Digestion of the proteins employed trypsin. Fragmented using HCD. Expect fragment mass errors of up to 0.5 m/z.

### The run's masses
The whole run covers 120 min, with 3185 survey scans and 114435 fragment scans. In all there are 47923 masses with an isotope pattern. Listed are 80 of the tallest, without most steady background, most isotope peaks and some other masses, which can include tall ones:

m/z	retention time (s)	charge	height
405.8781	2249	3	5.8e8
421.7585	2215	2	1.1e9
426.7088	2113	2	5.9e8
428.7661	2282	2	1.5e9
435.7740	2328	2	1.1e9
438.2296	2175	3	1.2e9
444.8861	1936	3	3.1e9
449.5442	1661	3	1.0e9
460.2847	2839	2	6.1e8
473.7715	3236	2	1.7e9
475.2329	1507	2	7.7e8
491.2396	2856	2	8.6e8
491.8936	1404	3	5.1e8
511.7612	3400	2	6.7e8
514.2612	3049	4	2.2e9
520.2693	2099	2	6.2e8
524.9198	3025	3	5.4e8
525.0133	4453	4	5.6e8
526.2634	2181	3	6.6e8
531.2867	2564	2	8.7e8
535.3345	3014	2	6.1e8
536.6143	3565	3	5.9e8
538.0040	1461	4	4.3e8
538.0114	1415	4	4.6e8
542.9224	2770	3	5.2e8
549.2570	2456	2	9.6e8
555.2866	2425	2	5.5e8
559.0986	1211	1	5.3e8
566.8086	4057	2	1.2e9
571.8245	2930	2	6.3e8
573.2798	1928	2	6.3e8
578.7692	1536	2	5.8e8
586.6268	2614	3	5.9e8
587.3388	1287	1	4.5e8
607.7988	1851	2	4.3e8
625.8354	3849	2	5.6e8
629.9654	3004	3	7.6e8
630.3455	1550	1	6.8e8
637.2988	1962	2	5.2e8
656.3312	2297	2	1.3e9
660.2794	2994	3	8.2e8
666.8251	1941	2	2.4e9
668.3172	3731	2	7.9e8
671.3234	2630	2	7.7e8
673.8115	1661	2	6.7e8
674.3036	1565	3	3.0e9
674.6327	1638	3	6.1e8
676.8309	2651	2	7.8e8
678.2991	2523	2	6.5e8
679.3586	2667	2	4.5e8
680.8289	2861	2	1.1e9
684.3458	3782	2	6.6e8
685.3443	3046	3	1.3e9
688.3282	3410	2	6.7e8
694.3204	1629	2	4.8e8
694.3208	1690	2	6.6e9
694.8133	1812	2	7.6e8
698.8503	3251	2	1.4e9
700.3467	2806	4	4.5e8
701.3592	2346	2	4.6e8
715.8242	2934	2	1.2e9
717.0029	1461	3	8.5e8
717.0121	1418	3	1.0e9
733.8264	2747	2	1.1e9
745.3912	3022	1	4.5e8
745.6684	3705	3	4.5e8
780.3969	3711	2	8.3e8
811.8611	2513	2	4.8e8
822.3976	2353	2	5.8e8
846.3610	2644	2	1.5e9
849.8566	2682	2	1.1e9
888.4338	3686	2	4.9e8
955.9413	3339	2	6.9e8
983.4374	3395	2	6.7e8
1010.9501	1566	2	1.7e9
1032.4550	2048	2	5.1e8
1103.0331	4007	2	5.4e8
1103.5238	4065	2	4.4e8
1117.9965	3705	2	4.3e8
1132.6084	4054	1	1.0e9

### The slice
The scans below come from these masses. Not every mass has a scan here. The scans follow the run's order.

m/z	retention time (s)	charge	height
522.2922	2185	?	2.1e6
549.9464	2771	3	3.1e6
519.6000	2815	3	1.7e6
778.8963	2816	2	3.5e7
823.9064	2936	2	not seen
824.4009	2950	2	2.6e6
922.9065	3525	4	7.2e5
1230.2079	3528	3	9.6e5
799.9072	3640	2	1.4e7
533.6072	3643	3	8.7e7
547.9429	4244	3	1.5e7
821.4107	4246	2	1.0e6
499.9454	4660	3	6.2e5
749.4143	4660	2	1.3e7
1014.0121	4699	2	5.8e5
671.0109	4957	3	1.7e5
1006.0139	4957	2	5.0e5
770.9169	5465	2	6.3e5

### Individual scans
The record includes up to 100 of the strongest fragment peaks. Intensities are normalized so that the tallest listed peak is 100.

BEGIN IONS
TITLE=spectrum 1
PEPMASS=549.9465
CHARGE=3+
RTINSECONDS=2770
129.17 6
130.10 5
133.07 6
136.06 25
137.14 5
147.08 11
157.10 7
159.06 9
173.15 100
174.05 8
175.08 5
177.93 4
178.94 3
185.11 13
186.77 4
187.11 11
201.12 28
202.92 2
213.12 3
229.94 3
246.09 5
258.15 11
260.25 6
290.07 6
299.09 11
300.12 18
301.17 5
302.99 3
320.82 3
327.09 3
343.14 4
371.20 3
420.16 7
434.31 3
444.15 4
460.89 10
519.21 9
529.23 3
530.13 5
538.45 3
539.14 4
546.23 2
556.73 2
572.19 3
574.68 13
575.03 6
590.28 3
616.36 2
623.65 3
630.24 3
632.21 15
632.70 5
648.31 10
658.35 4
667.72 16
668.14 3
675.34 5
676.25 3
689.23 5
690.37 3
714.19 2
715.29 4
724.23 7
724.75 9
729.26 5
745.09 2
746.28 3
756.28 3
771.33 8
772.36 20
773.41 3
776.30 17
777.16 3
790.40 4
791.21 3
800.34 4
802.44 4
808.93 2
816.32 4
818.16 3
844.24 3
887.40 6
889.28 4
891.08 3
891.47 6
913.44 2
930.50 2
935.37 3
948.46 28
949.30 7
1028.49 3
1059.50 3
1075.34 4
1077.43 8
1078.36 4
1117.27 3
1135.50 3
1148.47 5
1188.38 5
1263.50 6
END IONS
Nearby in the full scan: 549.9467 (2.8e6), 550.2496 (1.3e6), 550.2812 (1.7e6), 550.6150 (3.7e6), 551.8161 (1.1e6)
Annotation:
mz,ion
147.08,y_1 +K
420.16,y_3 +C(cam)I
519.21,y_4 +V
648.31,y_5 +E
776.30,y_6 +Q
891.47,y_7 +D
948.46,y_8 +G
1077.43,y_9 +E
1148.47,y_10 +A
574.68,y_10++
632.21,y_11++ +N
667.72,y_12++ +A
201.12,b_2 +SL
756.28,b_8
771.33,y_14-H2O++
173.15,a_2
777.16,y_6 13C
949.30,y_8 13C
1078.36,y_9 13C
Peptide: SLLANAEGDQEVC(cam)IK via the M+1 peak, 0.80; alternatively SLLAN(deam)AEGDQEVC(cam)IK, 0.10
Deamidation and a 13C precursor both add about 1 Da.

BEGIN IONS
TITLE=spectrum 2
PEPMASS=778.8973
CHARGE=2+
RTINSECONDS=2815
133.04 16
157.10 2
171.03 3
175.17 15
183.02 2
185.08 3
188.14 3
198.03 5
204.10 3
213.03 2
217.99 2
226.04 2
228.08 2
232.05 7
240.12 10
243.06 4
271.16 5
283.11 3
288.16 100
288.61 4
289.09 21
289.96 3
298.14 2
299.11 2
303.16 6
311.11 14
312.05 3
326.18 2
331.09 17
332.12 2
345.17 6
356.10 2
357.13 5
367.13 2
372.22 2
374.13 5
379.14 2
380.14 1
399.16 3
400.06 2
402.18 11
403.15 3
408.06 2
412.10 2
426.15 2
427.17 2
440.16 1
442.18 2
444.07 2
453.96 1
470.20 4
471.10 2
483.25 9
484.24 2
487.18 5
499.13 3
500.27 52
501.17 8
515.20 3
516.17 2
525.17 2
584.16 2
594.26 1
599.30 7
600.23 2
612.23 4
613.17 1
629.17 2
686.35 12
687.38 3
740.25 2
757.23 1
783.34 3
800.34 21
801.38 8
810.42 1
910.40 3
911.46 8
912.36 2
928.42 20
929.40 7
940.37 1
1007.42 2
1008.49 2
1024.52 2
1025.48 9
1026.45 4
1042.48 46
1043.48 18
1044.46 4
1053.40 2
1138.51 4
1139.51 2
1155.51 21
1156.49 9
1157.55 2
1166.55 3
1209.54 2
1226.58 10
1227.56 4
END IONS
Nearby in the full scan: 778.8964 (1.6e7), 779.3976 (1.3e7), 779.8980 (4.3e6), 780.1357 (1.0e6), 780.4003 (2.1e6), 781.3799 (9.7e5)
Annotation:
mz,ion
175.17,y_1 +R
288.16,y_2 +I
403.15,y_3 +D
500.27,y_4 +P
599.30,y_5 +V
686.35,y_6 +S
800.34,y_7 +N
928.42,y_8 +Q
1042.48,y_9 +N
1155.51,y_10 +L
1226.58,y_11 +A
171.03,b_2 +LG
331.09,b_3 +C(cam)
402.18,b_4 +A
515.20,b_5 +L
271.16,y_2-NH3
483.25,y_4-NH3
783.34,y_7-NH3
910.40,y_8-H2O
911.46,y_8-NH3
1025.48,y_9-NH3
1138.51,y_10-NH3
612.23,b_6-NH3
740.25,b_7-NH3
303.16,a_3
374.13,a_4
487.18,a_5
484.24,y_4-NH3 13C
501.17,y_4 13C
600.23,y_5 13C
613.17,b_6-NH3 13C
687.38,y_6 13C
801.38,y_7 13C
912.36,y_8-NH3 13C
929.40,y_8 13C
1026.45,y_9-NH3 13C
1043.48,y_9 13C
1139.51,y_10-NH3 13C
1156.49,y_10 13C
1227.56,y_11 13C
Peptide: LGC(cam)ALNQNSVPDIR, 0.99

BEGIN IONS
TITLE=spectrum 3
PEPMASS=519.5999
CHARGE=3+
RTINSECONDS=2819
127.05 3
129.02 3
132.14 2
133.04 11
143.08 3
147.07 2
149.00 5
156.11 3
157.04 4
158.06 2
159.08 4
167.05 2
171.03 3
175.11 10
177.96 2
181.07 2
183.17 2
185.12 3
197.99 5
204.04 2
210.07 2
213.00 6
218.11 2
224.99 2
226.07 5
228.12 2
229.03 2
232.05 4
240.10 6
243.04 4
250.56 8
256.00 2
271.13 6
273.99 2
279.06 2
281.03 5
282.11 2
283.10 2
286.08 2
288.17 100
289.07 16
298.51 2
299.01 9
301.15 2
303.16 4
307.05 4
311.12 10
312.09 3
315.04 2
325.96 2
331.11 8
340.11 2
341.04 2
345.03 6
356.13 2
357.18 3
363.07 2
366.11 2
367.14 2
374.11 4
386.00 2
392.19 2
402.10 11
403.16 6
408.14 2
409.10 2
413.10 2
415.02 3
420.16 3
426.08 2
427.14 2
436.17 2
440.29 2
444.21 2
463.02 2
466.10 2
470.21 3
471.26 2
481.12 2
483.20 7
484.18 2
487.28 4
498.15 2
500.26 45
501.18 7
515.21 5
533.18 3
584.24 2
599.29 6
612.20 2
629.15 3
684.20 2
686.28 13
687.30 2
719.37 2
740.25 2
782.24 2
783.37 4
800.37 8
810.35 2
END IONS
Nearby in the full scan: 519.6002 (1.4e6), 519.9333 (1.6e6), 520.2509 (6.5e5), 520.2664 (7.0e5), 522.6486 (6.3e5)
Same neutral mass as scan 2, in a different charge state and at about the same time. The peaks in common include that scan's b_4, b_5, y_1, y_2, y_4, y_5, y_6 and y_7.
Annotation:
mz,ion
175.11,y_1 +R
288.17,y_2 +I
500.26,y_4 +PD
250.56,y_4++
599.29,y_5 +V
686.28,y_6 +S
800.37,y_7 +N
171.03,b_2 +LG
331.11,b_3 +C(cam)
402.10,b_4 +A
515.21,b_5 +L
271.13,y_2-NH3
483.20,y_4-NH3
612.20,b_6-NH3
143.08,a_2
484.18,y_4-NH3 13C
501.18,y_4 13C
687.30,y_6 13C
Peptide: LGC(cam)ALNQNSVPDIR, 0.99

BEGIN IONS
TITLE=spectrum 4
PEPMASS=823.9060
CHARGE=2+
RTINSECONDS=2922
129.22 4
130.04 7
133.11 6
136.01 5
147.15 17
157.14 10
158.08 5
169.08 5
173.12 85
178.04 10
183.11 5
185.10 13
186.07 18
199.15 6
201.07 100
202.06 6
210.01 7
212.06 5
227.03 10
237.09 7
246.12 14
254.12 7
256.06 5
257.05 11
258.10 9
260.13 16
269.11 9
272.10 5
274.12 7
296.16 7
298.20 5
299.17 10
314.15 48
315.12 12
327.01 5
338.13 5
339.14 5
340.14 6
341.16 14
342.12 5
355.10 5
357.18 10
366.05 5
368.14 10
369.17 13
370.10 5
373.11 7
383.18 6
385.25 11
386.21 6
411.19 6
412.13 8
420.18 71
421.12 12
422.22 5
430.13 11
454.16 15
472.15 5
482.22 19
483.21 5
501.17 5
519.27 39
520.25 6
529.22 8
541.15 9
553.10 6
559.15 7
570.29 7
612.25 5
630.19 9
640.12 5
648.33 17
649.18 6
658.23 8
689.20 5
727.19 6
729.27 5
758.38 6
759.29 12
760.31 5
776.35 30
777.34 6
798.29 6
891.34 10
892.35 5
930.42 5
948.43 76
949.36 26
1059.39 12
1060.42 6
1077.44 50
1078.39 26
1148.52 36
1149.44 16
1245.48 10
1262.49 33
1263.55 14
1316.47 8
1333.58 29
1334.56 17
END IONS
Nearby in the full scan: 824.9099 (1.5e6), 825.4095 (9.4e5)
Annotation:
mz,ion
147.15,y_1 +K
260.13,y_2 +I
420.18,y_3 +C(cam)
519.27,y_4 +V
648.33,y_5 +E
776.35,y_6 +Q
891.34,y_7 +D
948.43,y_8 +G
1077.44,y_9 +E
1148.52,y_10 +A
1262.49,y_11 +N
1333.58,y_12 +A
201.07,b_2 +SL
314.15,b_3 +L
385.25,b_4 +A
570.29,b_6 +NA
130.04,y_1-NH3
501.17,y_4-H2O
630.19,y_5-H2O
758.38,y_6-H2O
759.29,y_6-NH3
930.42,y_8-H2O
1059.39,y_9-H2O
1245.48,y_11-NH3
1316.47,y_12-NH3
183.11,b_2-H2O
296.16,b_3-H2O
368.14,b_4-NH3
482.22,b_5-NH3
173.12,a_2
357.18,a_4
421.12,y_3 13C
483.21,b_5-NH3 13C
520.25,y_4 13C
649.18,y_5 13C
760.31,y_6-NH3 13C
777.34,y_6 13C
892.35,y_7 13C
949.36,y_8 13C
1078.39,y_9 13C
1149.44,y_10 13C
1263.55,y_11 13C
1334.56,y_12 13C
Peptide: SLLANAEGDQEVC(cam)IK, 0.99

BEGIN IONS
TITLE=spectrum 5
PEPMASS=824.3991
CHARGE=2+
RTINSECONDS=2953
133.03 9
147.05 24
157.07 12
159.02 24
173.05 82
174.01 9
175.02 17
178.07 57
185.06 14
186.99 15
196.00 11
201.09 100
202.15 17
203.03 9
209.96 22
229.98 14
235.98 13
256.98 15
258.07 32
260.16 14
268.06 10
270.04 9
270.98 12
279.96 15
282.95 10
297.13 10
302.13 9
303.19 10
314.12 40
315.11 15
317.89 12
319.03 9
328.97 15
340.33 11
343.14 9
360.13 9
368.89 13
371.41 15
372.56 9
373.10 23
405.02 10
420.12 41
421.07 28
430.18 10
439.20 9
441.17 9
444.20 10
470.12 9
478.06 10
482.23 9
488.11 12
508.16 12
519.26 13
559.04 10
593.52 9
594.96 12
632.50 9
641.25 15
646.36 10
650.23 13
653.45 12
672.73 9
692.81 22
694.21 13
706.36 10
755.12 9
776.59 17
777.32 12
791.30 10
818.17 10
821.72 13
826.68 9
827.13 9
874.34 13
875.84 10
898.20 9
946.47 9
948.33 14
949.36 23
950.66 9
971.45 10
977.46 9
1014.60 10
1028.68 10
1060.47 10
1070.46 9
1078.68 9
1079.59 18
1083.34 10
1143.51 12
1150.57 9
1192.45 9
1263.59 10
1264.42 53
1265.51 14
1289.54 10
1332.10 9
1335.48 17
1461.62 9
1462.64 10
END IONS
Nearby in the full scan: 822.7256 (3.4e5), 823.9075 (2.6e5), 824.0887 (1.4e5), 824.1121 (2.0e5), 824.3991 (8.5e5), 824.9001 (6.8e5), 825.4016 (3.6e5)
Against scan 4, the neutral mass is about 0.99 Da heavier. Shared peaks include that scan's b_2, b_3, y_1, y_2, y_3 and y_4.
Annotation:
mz,ion
147.05,y_1 +K
260.16,y_2 +I
420.12,y_3 +C(cam)
519.26,y_4 +V
777.32,y_6 +Q(deam)E
949.36,y_8 +GD
1263.59,y_11 +NAE
201.09,b_2 +SL
314.12,b_3 +L
874.34,y_7-H2O
482.23,b_5-NH3
173.05,a_2
Peptide: SLLANAEGDQ(deam)EVC(cam)IK, 0.85; alternatively SLLAN(deam)AEGDQEVC(cam)IK, 0.10
Same sequence; the site is what is uncertain.

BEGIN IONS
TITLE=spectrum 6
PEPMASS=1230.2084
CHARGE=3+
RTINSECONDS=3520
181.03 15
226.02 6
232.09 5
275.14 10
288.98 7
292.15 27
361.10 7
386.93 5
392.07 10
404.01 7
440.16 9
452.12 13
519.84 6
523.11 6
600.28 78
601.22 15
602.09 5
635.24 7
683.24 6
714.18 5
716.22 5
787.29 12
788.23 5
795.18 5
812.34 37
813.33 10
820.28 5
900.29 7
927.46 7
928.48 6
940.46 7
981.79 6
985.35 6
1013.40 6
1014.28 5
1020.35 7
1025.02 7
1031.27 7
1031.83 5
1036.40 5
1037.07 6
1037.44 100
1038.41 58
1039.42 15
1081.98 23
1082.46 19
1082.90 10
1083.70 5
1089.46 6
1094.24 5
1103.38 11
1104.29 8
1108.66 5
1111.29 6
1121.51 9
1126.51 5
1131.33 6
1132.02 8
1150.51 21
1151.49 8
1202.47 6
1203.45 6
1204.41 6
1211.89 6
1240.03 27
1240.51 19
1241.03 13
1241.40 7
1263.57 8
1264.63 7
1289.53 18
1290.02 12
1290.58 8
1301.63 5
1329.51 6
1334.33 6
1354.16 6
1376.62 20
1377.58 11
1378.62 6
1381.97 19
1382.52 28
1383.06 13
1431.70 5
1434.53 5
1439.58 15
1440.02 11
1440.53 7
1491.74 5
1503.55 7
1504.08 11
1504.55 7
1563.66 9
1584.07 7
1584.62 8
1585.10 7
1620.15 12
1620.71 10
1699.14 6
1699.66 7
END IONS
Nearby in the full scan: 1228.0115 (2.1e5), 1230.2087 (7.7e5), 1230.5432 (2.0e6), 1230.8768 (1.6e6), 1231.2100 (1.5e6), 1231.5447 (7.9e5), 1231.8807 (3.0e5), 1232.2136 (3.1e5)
Annotation:
mz,ion
440.16,y_4
600.28,y_5 +C(cam)
812.34,y_7 +PD
940.46,y_8 +Q
1037.44,y_9 +P
1150.51,y_10 +L
1263.57,y_11 +L
1376.62,y_12 +L
1491.74,y_13 +D
1620.71,y_14 +E
1081.98,y_18++
1240.03,y_21++ +GC(cam)V
1289.53,y_22++ +V
1382.52,y_24++ +GQ
1440.02,y_25++ +D
1504.08,y_26++ +Q
1699.14,y_29++ +C(cam)AC(cam)
292.15,b_2 +YQ
452.12,b_3 +C(cam)
523.11,b_4 +A
683.24,b_5 +C(cam)
1111.29,b_9
275.14,b_2-NH3
601.22,y_5 13C
813.33,y_7 13C
1038.41,y_9 13C
1151.49,y_10 13C
1264.63,y_11 13C
1377.58,y_12 13C
Peptide: YQC(cam)AC(cam)QDGQVGC(cam)VPRC(cam)EEDLLLPQPDC(cam)PAPR, 0.99

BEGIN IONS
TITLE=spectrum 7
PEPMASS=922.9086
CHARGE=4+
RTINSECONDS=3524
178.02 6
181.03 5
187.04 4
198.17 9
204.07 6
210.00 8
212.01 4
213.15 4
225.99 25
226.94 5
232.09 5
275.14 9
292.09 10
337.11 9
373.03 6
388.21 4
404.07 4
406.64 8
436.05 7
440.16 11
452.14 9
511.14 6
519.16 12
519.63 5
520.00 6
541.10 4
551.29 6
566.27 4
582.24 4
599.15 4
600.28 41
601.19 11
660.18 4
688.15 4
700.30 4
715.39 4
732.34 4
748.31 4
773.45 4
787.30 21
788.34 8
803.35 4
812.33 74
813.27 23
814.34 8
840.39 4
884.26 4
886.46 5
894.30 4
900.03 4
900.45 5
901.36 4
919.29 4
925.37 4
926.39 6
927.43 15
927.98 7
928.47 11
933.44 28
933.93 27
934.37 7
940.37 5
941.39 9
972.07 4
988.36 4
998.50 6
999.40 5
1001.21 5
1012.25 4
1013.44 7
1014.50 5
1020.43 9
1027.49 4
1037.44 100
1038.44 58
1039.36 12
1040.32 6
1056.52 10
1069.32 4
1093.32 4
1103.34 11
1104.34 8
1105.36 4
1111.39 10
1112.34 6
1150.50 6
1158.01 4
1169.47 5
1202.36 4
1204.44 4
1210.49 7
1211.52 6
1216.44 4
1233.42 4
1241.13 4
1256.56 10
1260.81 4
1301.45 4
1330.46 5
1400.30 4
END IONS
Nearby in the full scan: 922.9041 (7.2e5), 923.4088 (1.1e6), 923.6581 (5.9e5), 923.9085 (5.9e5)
Same neutral mass as scan 6, at another charge and at about the same time. Shared peaks include scan 6's b_3, b_9, y_4, y_5, y_7, y_8, y_9 and y_10.
Annotation:
mz,ion
440.16,y_4
600.28,y_5 +C(cam)
715.39,y_6 +D
812.33,y_7 +P
940.37,y_8 +Q
1037.44,y_9 +P
519.16,y_9++
1150.50,y_10 +L
292.09,b_2 +YQ
452.14,b_3 +C(cam)
926.39,b_7
1111.39,b_9 +GQ
1210.49,b_10 +V
582.24,y_5-H2O
1020.43,y_9-NH3
275.14,b_2-NH3
1093.32,b_9-H2O
406.64,y_7++ or b_6++
601.19,y_5 13C
813.27,y_7 13C
1038.44,y_9 13C
1112.34,b_9 13C
Peptide: YQC(cam)AC(cam)QDGQVGC(cam)VPRC(cam)EEDLLLPQPDC(cam)PAPR, 0.90

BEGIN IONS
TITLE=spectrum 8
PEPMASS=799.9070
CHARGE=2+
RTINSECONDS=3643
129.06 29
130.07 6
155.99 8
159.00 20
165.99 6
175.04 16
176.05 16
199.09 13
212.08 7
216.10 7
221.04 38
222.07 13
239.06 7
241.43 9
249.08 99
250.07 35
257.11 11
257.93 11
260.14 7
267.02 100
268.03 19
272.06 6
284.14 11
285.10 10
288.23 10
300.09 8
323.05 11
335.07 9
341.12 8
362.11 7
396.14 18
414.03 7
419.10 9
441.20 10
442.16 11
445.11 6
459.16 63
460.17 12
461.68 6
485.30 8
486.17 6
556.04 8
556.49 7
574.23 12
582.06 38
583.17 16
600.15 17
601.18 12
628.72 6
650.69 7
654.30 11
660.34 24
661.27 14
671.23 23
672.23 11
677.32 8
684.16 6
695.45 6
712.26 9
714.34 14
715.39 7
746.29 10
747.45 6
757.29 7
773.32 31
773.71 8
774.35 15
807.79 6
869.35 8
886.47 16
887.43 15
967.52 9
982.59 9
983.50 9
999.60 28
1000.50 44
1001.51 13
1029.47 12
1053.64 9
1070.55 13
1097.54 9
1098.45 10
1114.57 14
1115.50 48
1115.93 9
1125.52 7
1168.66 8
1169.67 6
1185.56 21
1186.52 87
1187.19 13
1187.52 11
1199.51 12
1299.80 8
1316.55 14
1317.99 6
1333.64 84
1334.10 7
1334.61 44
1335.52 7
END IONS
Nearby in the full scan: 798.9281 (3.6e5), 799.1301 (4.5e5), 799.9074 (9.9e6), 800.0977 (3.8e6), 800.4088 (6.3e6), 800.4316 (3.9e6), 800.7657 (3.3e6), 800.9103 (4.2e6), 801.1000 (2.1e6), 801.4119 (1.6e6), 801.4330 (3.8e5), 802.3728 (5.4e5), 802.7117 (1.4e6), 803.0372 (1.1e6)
Annotation:
mz,ion
175.04,y_1 +R
459.16,y_3 +HF
660.34,y_5 +SN
773.32,y_6 +L
886.47,y_7 +L
999.60,y_8 +L
1114.57,y_9 +D
1185.56,y_10 +A
267.02,b_2 +EH
414.03,b_3 +F
485.30,b_4 +A
600.15,b_5 +D
441.20,y_3-H2O
442.16,y_3-NH3
869.35,y_7-NH3
1097.54,y_9-NH3
249.08,b_2-H2O
396.14,b_3-H2O
582.06,b_5-H2O
239.06,a_2
460.17,y_3 13C
583.17,b_5-H2O 13C
Peptide: EHFADLLLSNHFR, 0.99

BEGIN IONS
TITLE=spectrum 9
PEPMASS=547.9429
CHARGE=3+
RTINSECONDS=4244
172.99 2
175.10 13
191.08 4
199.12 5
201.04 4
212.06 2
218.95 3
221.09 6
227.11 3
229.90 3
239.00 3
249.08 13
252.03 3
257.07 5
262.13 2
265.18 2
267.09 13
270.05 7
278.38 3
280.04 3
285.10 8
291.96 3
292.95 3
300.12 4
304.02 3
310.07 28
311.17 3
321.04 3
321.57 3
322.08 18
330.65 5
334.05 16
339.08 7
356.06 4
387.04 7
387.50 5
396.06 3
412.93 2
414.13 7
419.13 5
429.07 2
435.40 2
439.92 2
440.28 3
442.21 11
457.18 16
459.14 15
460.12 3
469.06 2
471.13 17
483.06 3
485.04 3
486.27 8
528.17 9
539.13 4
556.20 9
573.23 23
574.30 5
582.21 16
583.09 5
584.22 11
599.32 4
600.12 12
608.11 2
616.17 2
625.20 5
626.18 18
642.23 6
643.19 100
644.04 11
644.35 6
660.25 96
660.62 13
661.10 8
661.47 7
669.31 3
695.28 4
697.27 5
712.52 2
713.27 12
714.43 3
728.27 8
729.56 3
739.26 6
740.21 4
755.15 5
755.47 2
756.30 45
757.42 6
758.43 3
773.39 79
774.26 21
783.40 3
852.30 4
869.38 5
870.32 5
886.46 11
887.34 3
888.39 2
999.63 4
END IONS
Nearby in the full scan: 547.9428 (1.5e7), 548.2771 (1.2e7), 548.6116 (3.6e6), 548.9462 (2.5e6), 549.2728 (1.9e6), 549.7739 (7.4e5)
Against scan 8, the neutral mass is about 43.01 Da heavier. The peaks in common include scan 8's y_1, y_3, y_5, y_6, y_7 and y_8. Shifted by that mass: scan 8's b_2 to 310.07, b_3 to 457.18, b_4 to 528.17, b_5 to 643.19.
Annotation:
mz,ion
175.10,y_1 +R
459.14,y_3 +HF
573.23,y_4 +N
660.25,y_5 +S
773.39,y_6 +L
886.46,y_7 +L
999.63,y_8 +L
334.05,y_8+++
172.99,b_1 +(carb)-E
310.07,b_2 +H
457.18,b_3 +F
528.17,b_4 +A
643.19,b_5 +D
756.30,b_6 +L
869.38,b_7 +L
660.62,b_11++
442.21,y_3-NH3
556.20,y_4-NH3
642.23,y_5-H2O
625.20,b_5-H2O
322.08,y_2 or b_5++
460.12,y_3 13C
574.30,y_4 13C
644.04,b_5 13C
757.42,b_6 13C
774.26,y_6 13C
887.34,y_7 13C
Peptide: (carb)-EHFADLLLSNHFR, 0.90

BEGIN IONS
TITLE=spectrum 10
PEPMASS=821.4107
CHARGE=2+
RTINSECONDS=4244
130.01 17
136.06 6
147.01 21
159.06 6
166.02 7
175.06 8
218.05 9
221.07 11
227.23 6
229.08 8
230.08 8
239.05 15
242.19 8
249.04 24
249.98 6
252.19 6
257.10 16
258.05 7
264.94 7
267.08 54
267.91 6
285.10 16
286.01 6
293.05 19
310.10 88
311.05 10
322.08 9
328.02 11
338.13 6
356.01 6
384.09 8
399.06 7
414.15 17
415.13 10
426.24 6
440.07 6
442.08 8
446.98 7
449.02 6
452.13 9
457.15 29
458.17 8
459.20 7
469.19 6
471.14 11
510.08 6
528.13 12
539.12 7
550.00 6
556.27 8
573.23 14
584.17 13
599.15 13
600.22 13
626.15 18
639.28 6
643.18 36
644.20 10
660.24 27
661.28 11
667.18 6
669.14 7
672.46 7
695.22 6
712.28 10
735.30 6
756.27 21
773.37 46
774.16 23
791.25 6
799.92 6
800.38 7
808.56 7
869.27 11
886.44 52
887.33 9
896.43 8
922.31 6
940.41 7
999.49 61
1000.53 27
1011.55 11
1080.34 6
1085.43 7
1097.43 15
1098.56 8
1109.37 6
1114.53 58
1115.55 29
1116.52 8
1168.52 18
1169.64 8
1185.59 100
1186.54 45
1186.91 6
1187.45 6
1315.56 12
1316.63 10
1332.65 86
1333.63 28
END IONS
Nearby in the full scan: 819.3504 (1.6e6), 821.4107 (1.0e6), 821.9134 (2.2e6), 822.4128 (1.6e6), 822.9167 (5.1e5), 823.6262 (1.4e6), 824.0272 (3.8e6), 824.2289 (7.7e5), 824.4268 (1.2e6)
The same neutral mass as scan 9, at another charge and at about the same time. Recurring here: that scan's b_7, y_1, y_3, y_4, y_5, y_6, y_7 and y_8.
Annotation:
mz,ion
175.06,y_1 +R
322.08,y_2 +F
459.20,y_3 +H
573.23,y_4 +N
660.24,y_5 +S
773.37,y_6 +L
886.44,y_7 +L
999.49,y_8 +L
1114.53,y_9 +D
1185.59,y_10 +A
1332.65,y_11 +F
735.30,y_12++ +H
310.10,b_2 +(carb)-EH
457.15,b_3 +F
528.13,b_4 +A
643.18,b_5 +D
756.27,b_6 +L
869.27,b_7 +L
442.08,y_3-NH3
556.27,y_4-NH3
1168.52,y_10-NH3
293.05,b_2-NH3
510.08,b_4-H2O
458.17,b_3 13C
644.20,b_5 13C
661.28,y_5 13C
887.33,y_7 13C
1000.53,y_8 13C
1115.55,y_9 13C
1169.64,y_10-NH3 13C
1186.54,y_10 13C
1333.63,y_11 13C
Peptide: (carb)-EHFADLLLSNHFR, 0.85

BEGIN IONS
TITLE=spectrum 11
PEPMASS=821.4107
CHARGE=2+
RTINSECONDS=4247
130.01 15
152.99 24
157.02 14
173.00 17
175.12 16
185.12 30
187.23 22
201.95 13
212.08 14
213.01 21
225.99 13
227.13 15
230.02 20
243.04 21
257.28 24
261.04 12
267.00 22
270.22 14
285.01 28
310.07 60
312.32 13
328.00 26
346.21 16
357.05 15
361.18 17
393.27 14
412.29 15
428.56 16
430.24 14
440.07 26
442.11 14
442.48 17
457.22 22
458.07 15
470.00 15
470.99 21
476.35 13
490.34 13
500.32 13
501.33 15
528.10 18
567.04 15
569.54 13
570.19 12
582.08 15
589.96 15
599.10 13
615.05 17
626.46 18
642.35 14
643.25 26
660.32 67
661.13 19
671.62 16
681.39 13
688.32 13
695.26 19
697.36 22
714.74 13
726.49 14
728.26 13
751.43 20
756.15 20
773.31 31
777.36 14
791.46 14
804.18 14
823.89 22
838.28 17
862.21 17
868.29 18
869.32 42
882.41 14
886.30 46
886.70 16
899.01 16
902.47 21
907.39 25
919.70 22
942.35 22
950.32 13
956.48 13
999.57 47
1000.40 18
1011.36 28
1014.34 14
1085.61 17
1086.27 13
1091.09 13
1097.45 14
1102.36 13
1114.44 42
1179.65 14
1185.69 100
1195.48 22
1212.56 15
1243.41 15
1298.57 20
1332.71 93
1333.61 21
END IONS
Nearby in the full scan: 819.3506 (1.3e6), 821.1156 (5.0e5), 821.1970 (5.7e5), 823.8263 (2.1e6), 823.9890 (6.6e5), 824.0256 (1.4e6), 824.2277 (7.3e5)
Same precursor as scan 10 and at about the same time. The peaks in common include that scan's y_1, y_5, y_6, y_7, y_8, y_9, y_10 and y_11.
Annotation:
mz,ion
175.12,y_1 +R
660.32,y_5
773.31,y_6 +L
886.30,y_7 +L
999.57,y_8 +L
1114.44,y_9 +D
1185.69,y_10 +A
1332.71,y_11 +F
173.00,b_1 +(carb)-E
310.07,b_2 +H
457.22,b_3 +F
528.10,b_4 +A
643.25,b_5 +D
869.32,b_7 +LL
642.35,y_5-H2O
500.32,y_8++ or a_4
661.13,y_5 13C
1000.40,y_8 13C
1333.61,y_11 13C
Peptide: (carb)-EHFADLLLSNHFR, 0.90

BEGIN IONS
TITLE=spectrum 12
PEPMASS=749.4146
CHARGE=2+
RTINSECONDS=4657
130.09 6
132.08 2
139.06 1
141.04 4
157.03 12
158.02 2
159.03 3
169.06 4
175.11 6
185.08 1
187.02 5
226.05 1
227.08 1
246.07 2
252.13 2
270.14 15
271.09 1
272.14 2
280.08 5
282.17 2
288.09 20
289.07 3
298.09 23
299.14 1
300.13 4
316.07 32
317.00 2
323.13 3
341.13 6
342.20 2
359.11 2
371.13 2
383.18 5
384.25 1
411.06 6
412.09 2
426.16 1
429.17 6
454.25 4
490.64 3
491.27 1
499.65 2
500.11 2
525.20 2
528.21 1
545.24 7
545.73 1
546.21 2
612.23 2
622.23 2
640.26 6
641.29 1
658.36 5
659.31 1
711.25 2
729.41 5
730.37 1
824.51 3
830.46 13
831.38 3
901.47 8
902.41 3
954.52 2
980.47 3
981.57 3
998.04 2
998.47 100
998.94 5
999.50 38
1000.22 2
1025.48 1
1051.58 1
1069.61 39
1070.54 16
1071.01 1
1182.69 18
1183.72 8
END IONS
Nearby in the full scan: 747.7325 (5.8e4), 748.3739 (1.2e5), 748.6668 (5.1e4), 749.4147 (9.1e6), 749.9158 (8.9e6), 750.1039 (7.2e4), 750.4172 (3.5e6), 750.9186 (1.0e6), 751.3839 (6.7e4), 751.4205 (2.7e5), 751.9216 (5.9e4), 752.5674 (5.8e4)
Annotation:
mz,ion
175.11,y_1 +R
246.07,y_2 +A
359.11,y_3 +I
545.24,y_4 +W
658.36,y_5 +I
729.41,y_6 +A
830.46,y_7 +T
901.47,y_8 +A
998.47,y_9 +P
1069.61,y_10 +A
1182.69,y_11 +I
316.07,b_2 +EW
429.17,b_3 +I
157.03,y_1-H2O
341.13,y_3-H2O
980.47,y_9-H2O
981.57,y_9-NH3
298.09,b_2-H2O
411.06,b_3-H2O
288.09,a_2
159.03,imm W
412.09,b_3-H2O 13C
659.31,y_5 13C
730.37,y_6 13C
831.38,y_7 13C
902.41,y_8 13C
1070.54,y_10 13C
1183.72,y_11 13C
Peptide: EWIAPATAIWIAR, 0.99

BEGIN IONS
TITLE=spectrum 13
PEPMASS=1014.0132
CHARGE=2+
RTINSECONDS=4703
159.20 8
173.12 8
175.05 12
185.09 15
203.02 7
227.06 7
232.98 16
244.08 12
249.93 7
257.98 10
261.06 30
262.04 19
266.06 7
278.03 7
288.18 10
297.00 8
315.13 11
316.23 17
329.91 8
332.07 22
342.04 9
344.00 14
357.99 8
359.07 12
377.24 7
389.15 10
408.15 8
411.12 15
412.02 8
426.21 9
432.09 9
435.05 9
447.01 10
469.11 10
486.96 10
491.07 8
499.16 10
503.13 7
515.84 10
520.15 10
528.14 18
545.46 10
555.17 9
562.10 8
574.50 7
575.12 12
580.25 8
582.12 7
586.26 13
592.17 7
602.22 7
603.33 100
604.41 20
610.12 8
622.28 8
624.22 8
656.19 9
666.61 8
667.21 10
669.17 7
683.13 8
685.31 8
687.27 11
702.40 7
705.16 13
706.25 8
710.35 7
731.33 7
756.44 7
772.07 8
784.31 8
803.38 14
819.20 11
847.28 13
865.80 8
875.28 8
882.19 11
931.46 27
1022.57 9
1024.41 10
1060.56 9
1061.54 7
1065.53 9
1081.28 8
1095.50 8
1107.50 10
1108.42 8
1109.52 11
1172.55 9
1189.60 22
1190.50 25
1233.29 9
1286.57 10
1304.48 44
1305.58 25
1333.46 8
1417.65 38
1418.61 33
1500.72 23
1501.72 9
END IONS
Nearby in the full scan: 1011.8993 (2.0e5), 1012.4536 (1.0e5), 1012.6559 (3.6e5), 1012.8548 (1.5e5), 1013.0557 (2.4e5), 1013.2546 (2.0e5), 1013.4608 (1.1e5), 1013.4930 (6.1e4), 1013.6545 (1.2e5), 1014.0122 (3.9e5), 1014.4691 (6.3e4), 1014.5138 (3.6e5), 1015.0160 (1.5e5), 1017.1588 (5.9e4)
Annotation:
mz,ion
288.18,y_2 +LR
359.07,y_3 +A
603.33,y_5 +PF
702.40,y_6 +V
803.38,y_7 +T
931.46,y_8 +Q
1060.56,y_9 +E
1189.60,y_10 +E
1304.48,y_11 +D
1417.65,y_12 +I
203.02,b_2 +TT
610.12,b_5 +FLM(ox)
685.31,y_6-NH3
1172.55,y_10-NH3
1286.57,y_11-H2O
185.09,b_2-H2O
332.07,b_3-H2O
592.17,b_5-H2O
582.12,a_5
175.05,y_1 or a_2
586.26,y_5-NH3 or y_10-H2O++
604.41,y_5 13C
1061.54,y_9 13C
1305.58,y_11 13C
1418.61,y_12 13C
Peptide: TTFLM(ox)IDEEQTVPFALR, 0.99

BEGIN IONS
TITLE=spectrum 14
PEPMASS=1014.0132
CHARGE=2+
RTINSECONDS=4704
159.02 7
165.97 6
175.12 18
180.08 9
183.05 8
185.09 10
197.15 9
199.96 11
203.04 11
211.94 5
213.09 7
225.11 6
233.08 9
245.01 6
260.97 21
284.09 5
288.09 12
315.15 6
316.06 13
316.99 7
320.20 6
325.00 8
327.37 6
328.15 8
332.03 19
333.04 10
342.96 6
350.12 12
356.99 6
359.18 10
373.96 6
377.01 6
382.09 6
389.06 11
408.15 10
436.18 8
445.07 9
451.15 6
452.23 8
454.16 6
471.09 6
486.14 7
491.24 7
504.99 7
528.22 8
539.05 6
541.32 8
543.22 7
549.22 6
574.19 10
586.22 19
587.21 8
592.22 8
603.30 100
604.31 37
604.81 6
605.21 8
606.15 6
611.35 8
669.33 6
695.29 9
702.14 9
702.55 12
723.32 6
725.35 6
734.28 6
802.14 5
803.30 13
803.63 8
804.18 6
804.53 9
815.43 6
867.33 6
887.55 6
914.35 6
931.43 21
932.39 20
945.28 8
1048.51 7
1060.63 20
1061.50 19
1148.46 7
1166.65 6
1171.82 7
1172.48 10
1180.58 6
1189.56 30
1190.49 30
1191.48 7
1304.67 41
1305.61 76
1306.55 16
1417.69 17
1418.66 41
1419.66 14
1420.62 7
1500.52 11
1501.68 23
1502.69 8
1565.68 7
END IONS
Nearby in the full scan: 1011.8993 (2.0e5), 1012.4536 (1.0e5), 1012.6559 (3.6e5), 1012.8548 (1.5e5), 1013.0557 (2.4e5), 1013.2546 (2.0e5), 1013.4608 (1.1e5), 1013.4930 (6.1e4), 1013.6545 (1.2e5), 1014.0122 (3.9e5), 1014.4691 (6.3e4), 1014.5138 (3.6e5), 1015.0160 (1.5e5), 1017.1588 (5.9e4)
Same precursor as scan 13 and at about the same time. The peaks in common include that scan's y_5, y_6, y_7, y_8, y_9, y_10, y_11 and y_12.
Annotation:
mz,ion
288.09,y_2 +LR
359.18,y_3 +A
603.30,y_5 +PF
702.55,y_6 +V
803.30,y_7 +T
931.43,y_8 +Q
1060.63,y_9 +E
1189.56,y_10 +E
1304.67,y_11 +D
1417.69,y_12 +I
203.04,b_2 +TT
350.12,b_3 +F
723.32,b_6 +LM(ox)I
1172.48,y_10-NH3
185.09,b_2-H2O
332.03,b_3-H2O
445.07,b_4-H2O
592.22,b_5-H2O
695.29,a_6
175.12,y_1 or a_2
586.22,y_5-NH3 or y_10-H2O++
604.31,y_5 13C
Peptide: TTFLM(ox)IDEEQTVPFALR, 0.99

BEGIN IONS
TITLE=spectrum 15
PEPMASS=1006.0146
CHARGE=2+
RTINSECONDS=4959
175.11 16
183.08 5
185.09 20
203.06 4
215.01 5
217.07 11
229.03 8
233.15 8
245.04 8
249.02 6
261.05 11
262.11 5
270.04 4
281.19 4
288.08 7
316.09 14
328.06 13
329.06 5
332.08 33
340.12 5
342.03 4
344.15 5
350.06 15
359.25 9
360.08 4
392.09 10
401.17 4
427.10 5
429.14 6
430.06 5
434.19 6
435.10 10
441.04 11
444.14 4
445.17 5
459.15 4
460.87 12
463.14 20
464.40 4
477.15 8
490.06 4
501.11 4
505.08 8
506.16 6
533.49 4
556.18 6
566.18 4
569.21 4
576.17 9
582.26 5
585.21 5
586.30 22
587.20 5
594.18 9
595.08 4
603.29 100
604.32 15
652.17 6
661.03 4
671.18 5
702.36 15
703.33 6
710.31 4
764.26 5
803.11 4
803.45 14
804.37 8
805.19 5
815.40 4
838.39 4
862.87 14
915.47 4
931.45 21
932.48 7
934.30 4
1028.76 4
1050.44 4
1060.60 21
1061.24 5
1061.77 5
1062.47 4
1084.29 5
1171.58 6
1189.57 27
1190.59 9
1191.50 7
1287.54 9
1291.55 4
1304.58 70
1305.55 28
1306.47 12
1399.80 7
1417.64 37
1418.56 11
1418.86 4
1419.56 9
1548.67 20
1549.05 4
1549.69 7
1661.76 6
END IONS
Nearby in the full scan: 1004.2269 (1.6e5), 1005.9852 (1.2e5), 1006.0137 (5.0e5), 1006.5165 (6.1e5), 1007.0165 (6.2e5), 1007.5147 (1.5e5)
Relative to scan 13, the neutral mass is about 16.00 Da lighter. Recurring here: that scan's y_5, y_6, y_7, y_8, y_9, y_10, y_11 and y_12. Shifted by that mass: that scan's b_5 to 594.18.
Annotation:
mz,ion
288.08,y_2 +LR
359.25,y_3 +A
603.29,y_5 +PF
702.36,y_6 +V
803.45,y_7 +T
931.45,y_8 +Q
1060.60,y_9 +E
1189.57,y_10 +E
1304.58,y_11 +D
1417.64,y_12 +I
1548.67,y_13 +M
1661.76,y_14 +L
203.06,b_2 +TT
350.06,b_3 +F
463.14,b_4 +L
594.18,b_5 +M
270.04,y_2-H2O
585.21,y_5-H2O
586.30,y_5-NH3
1171.58,y_10-H2O
1287.54,y_11-NH3
185.09,b_2-H2O
332.08,b_3-H2O
445.17,b_4-H2O
576.17,b_5-H2O
1291.55,b_11-H2O
435.10,a_4
566.18,a_5
175.11,y_1 or a_2
587.20,y_5-NH3 13C
595.08,b_5 13C
604.32,y_5 13C
703.33,y_6 13C
932.48,y_8 13C
1190.59,y_10 13C
1305.55,y_11 13C
1418.56,y_12 13C
Peptide: TTFLMIDEEQTVPFALR, 0.99

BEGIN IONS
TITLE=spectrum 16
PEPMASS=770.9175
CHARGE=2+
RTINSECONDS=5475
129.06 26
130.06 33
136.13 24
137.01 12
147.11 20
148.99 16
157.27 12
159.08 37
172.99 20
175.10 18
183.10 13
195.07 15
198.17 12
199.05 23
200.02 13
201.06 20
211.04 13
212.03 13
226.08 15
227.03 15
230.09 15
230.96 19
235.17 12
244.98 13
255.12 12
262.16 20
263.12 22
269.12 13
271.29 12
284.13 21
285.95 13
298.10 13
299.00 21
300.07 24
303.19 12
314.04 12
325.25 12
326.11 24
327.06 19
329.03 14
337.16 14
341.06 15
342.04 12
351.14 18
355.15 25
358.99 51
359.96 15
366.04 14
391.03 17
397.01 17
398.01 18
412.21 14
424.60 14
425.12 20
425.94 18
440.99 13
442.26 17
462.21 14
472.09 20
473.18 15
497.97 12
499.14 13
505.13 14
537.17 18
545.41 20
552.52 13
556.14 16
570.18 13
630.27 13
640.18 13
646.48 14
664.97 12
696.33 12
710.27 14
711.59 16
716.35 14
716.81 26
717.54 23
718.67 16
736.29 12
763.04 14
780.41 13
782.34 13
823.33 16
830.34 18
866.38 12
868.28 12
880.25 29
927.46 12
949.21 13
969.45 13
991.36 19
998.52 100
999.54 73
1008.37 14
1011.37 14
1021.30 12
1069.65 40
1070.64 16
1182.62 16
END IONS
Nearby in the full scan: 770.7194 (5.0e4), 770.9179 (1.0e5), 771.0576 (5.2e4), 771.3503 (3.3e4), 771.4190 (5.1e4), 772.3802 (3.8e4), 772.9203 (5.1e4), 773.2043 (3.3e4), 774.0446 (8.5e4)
Compared with scan 12, this peptide measures about 43.01 Da heavier. Recurring here: scan 12's y_1, y_4, y_7, y_9 and y_10. Shifted by that mass: that scan's b_3 to 472.09.
Annotation:
mz,ion
175.10,y_1 +R
545.41,y_4 +WIA
830.34,y_7 +TAI
998.52,y_9 +PA
1069.65,y_10 +A
172.99,b_1 +(carb)-E
472.09,b_3 +WI
640.18,b_5 +AP
358.99,b_2 or y_3
1182.62,y_11 or b_10
159.08,imm W
999.54,y_9 13C
1070.64,y_10 13C
Peptide: (carb)-EWIAPATAIWIAR, 0.85

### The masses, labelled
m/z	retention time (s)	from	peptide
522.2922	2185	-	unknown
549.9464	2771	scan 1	SLLANAEGDQEVC(cam)IK via the M+1 peak (uncertain)
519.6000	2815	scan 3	LGC(cam)ALNQNSVPDIR
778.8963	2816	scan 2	LGC(cam)ALNQNSVPDIR
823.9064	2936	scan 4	SLLANAEGDQEVC(cam)IK
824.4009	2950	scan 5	SLLANAEGDQ(deam)EVC(cam)IK (site uncertain)
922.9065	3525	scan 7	YQC(cam)AC(cam)QDGQVGC(cam)VPRC(cam)EEDLLLPQPDC(cam)PAPR
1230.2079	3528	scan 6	YQC(cam)AC(cam)QDGQVGC(cam)VPRC(cam)EEDLLLPQPDC(cam)PAPR
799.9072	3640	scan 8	EHFADLLLSNHFR
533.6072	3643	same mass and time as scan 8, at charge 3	EHFADLLLSNHFR
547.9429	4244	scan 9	(carb)-EHFADLLLSNHFR
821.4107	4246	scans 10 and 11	(carb)-EHFADLLLSNHFR
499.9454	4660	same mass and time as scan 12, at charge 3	EWIAPATAIWIAR
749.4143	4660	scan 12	EWIAPATAIWIAR
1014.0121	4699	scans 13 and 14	TTFLM(ox)IDEEQTVPFALR
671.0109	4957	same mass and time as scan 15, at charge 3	TTFLMIDEEQTVPFALR
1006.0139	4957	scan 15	TTFLMIDEEQTVPFALR
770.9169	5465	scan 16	(carb)-EWIAPATAIWIAR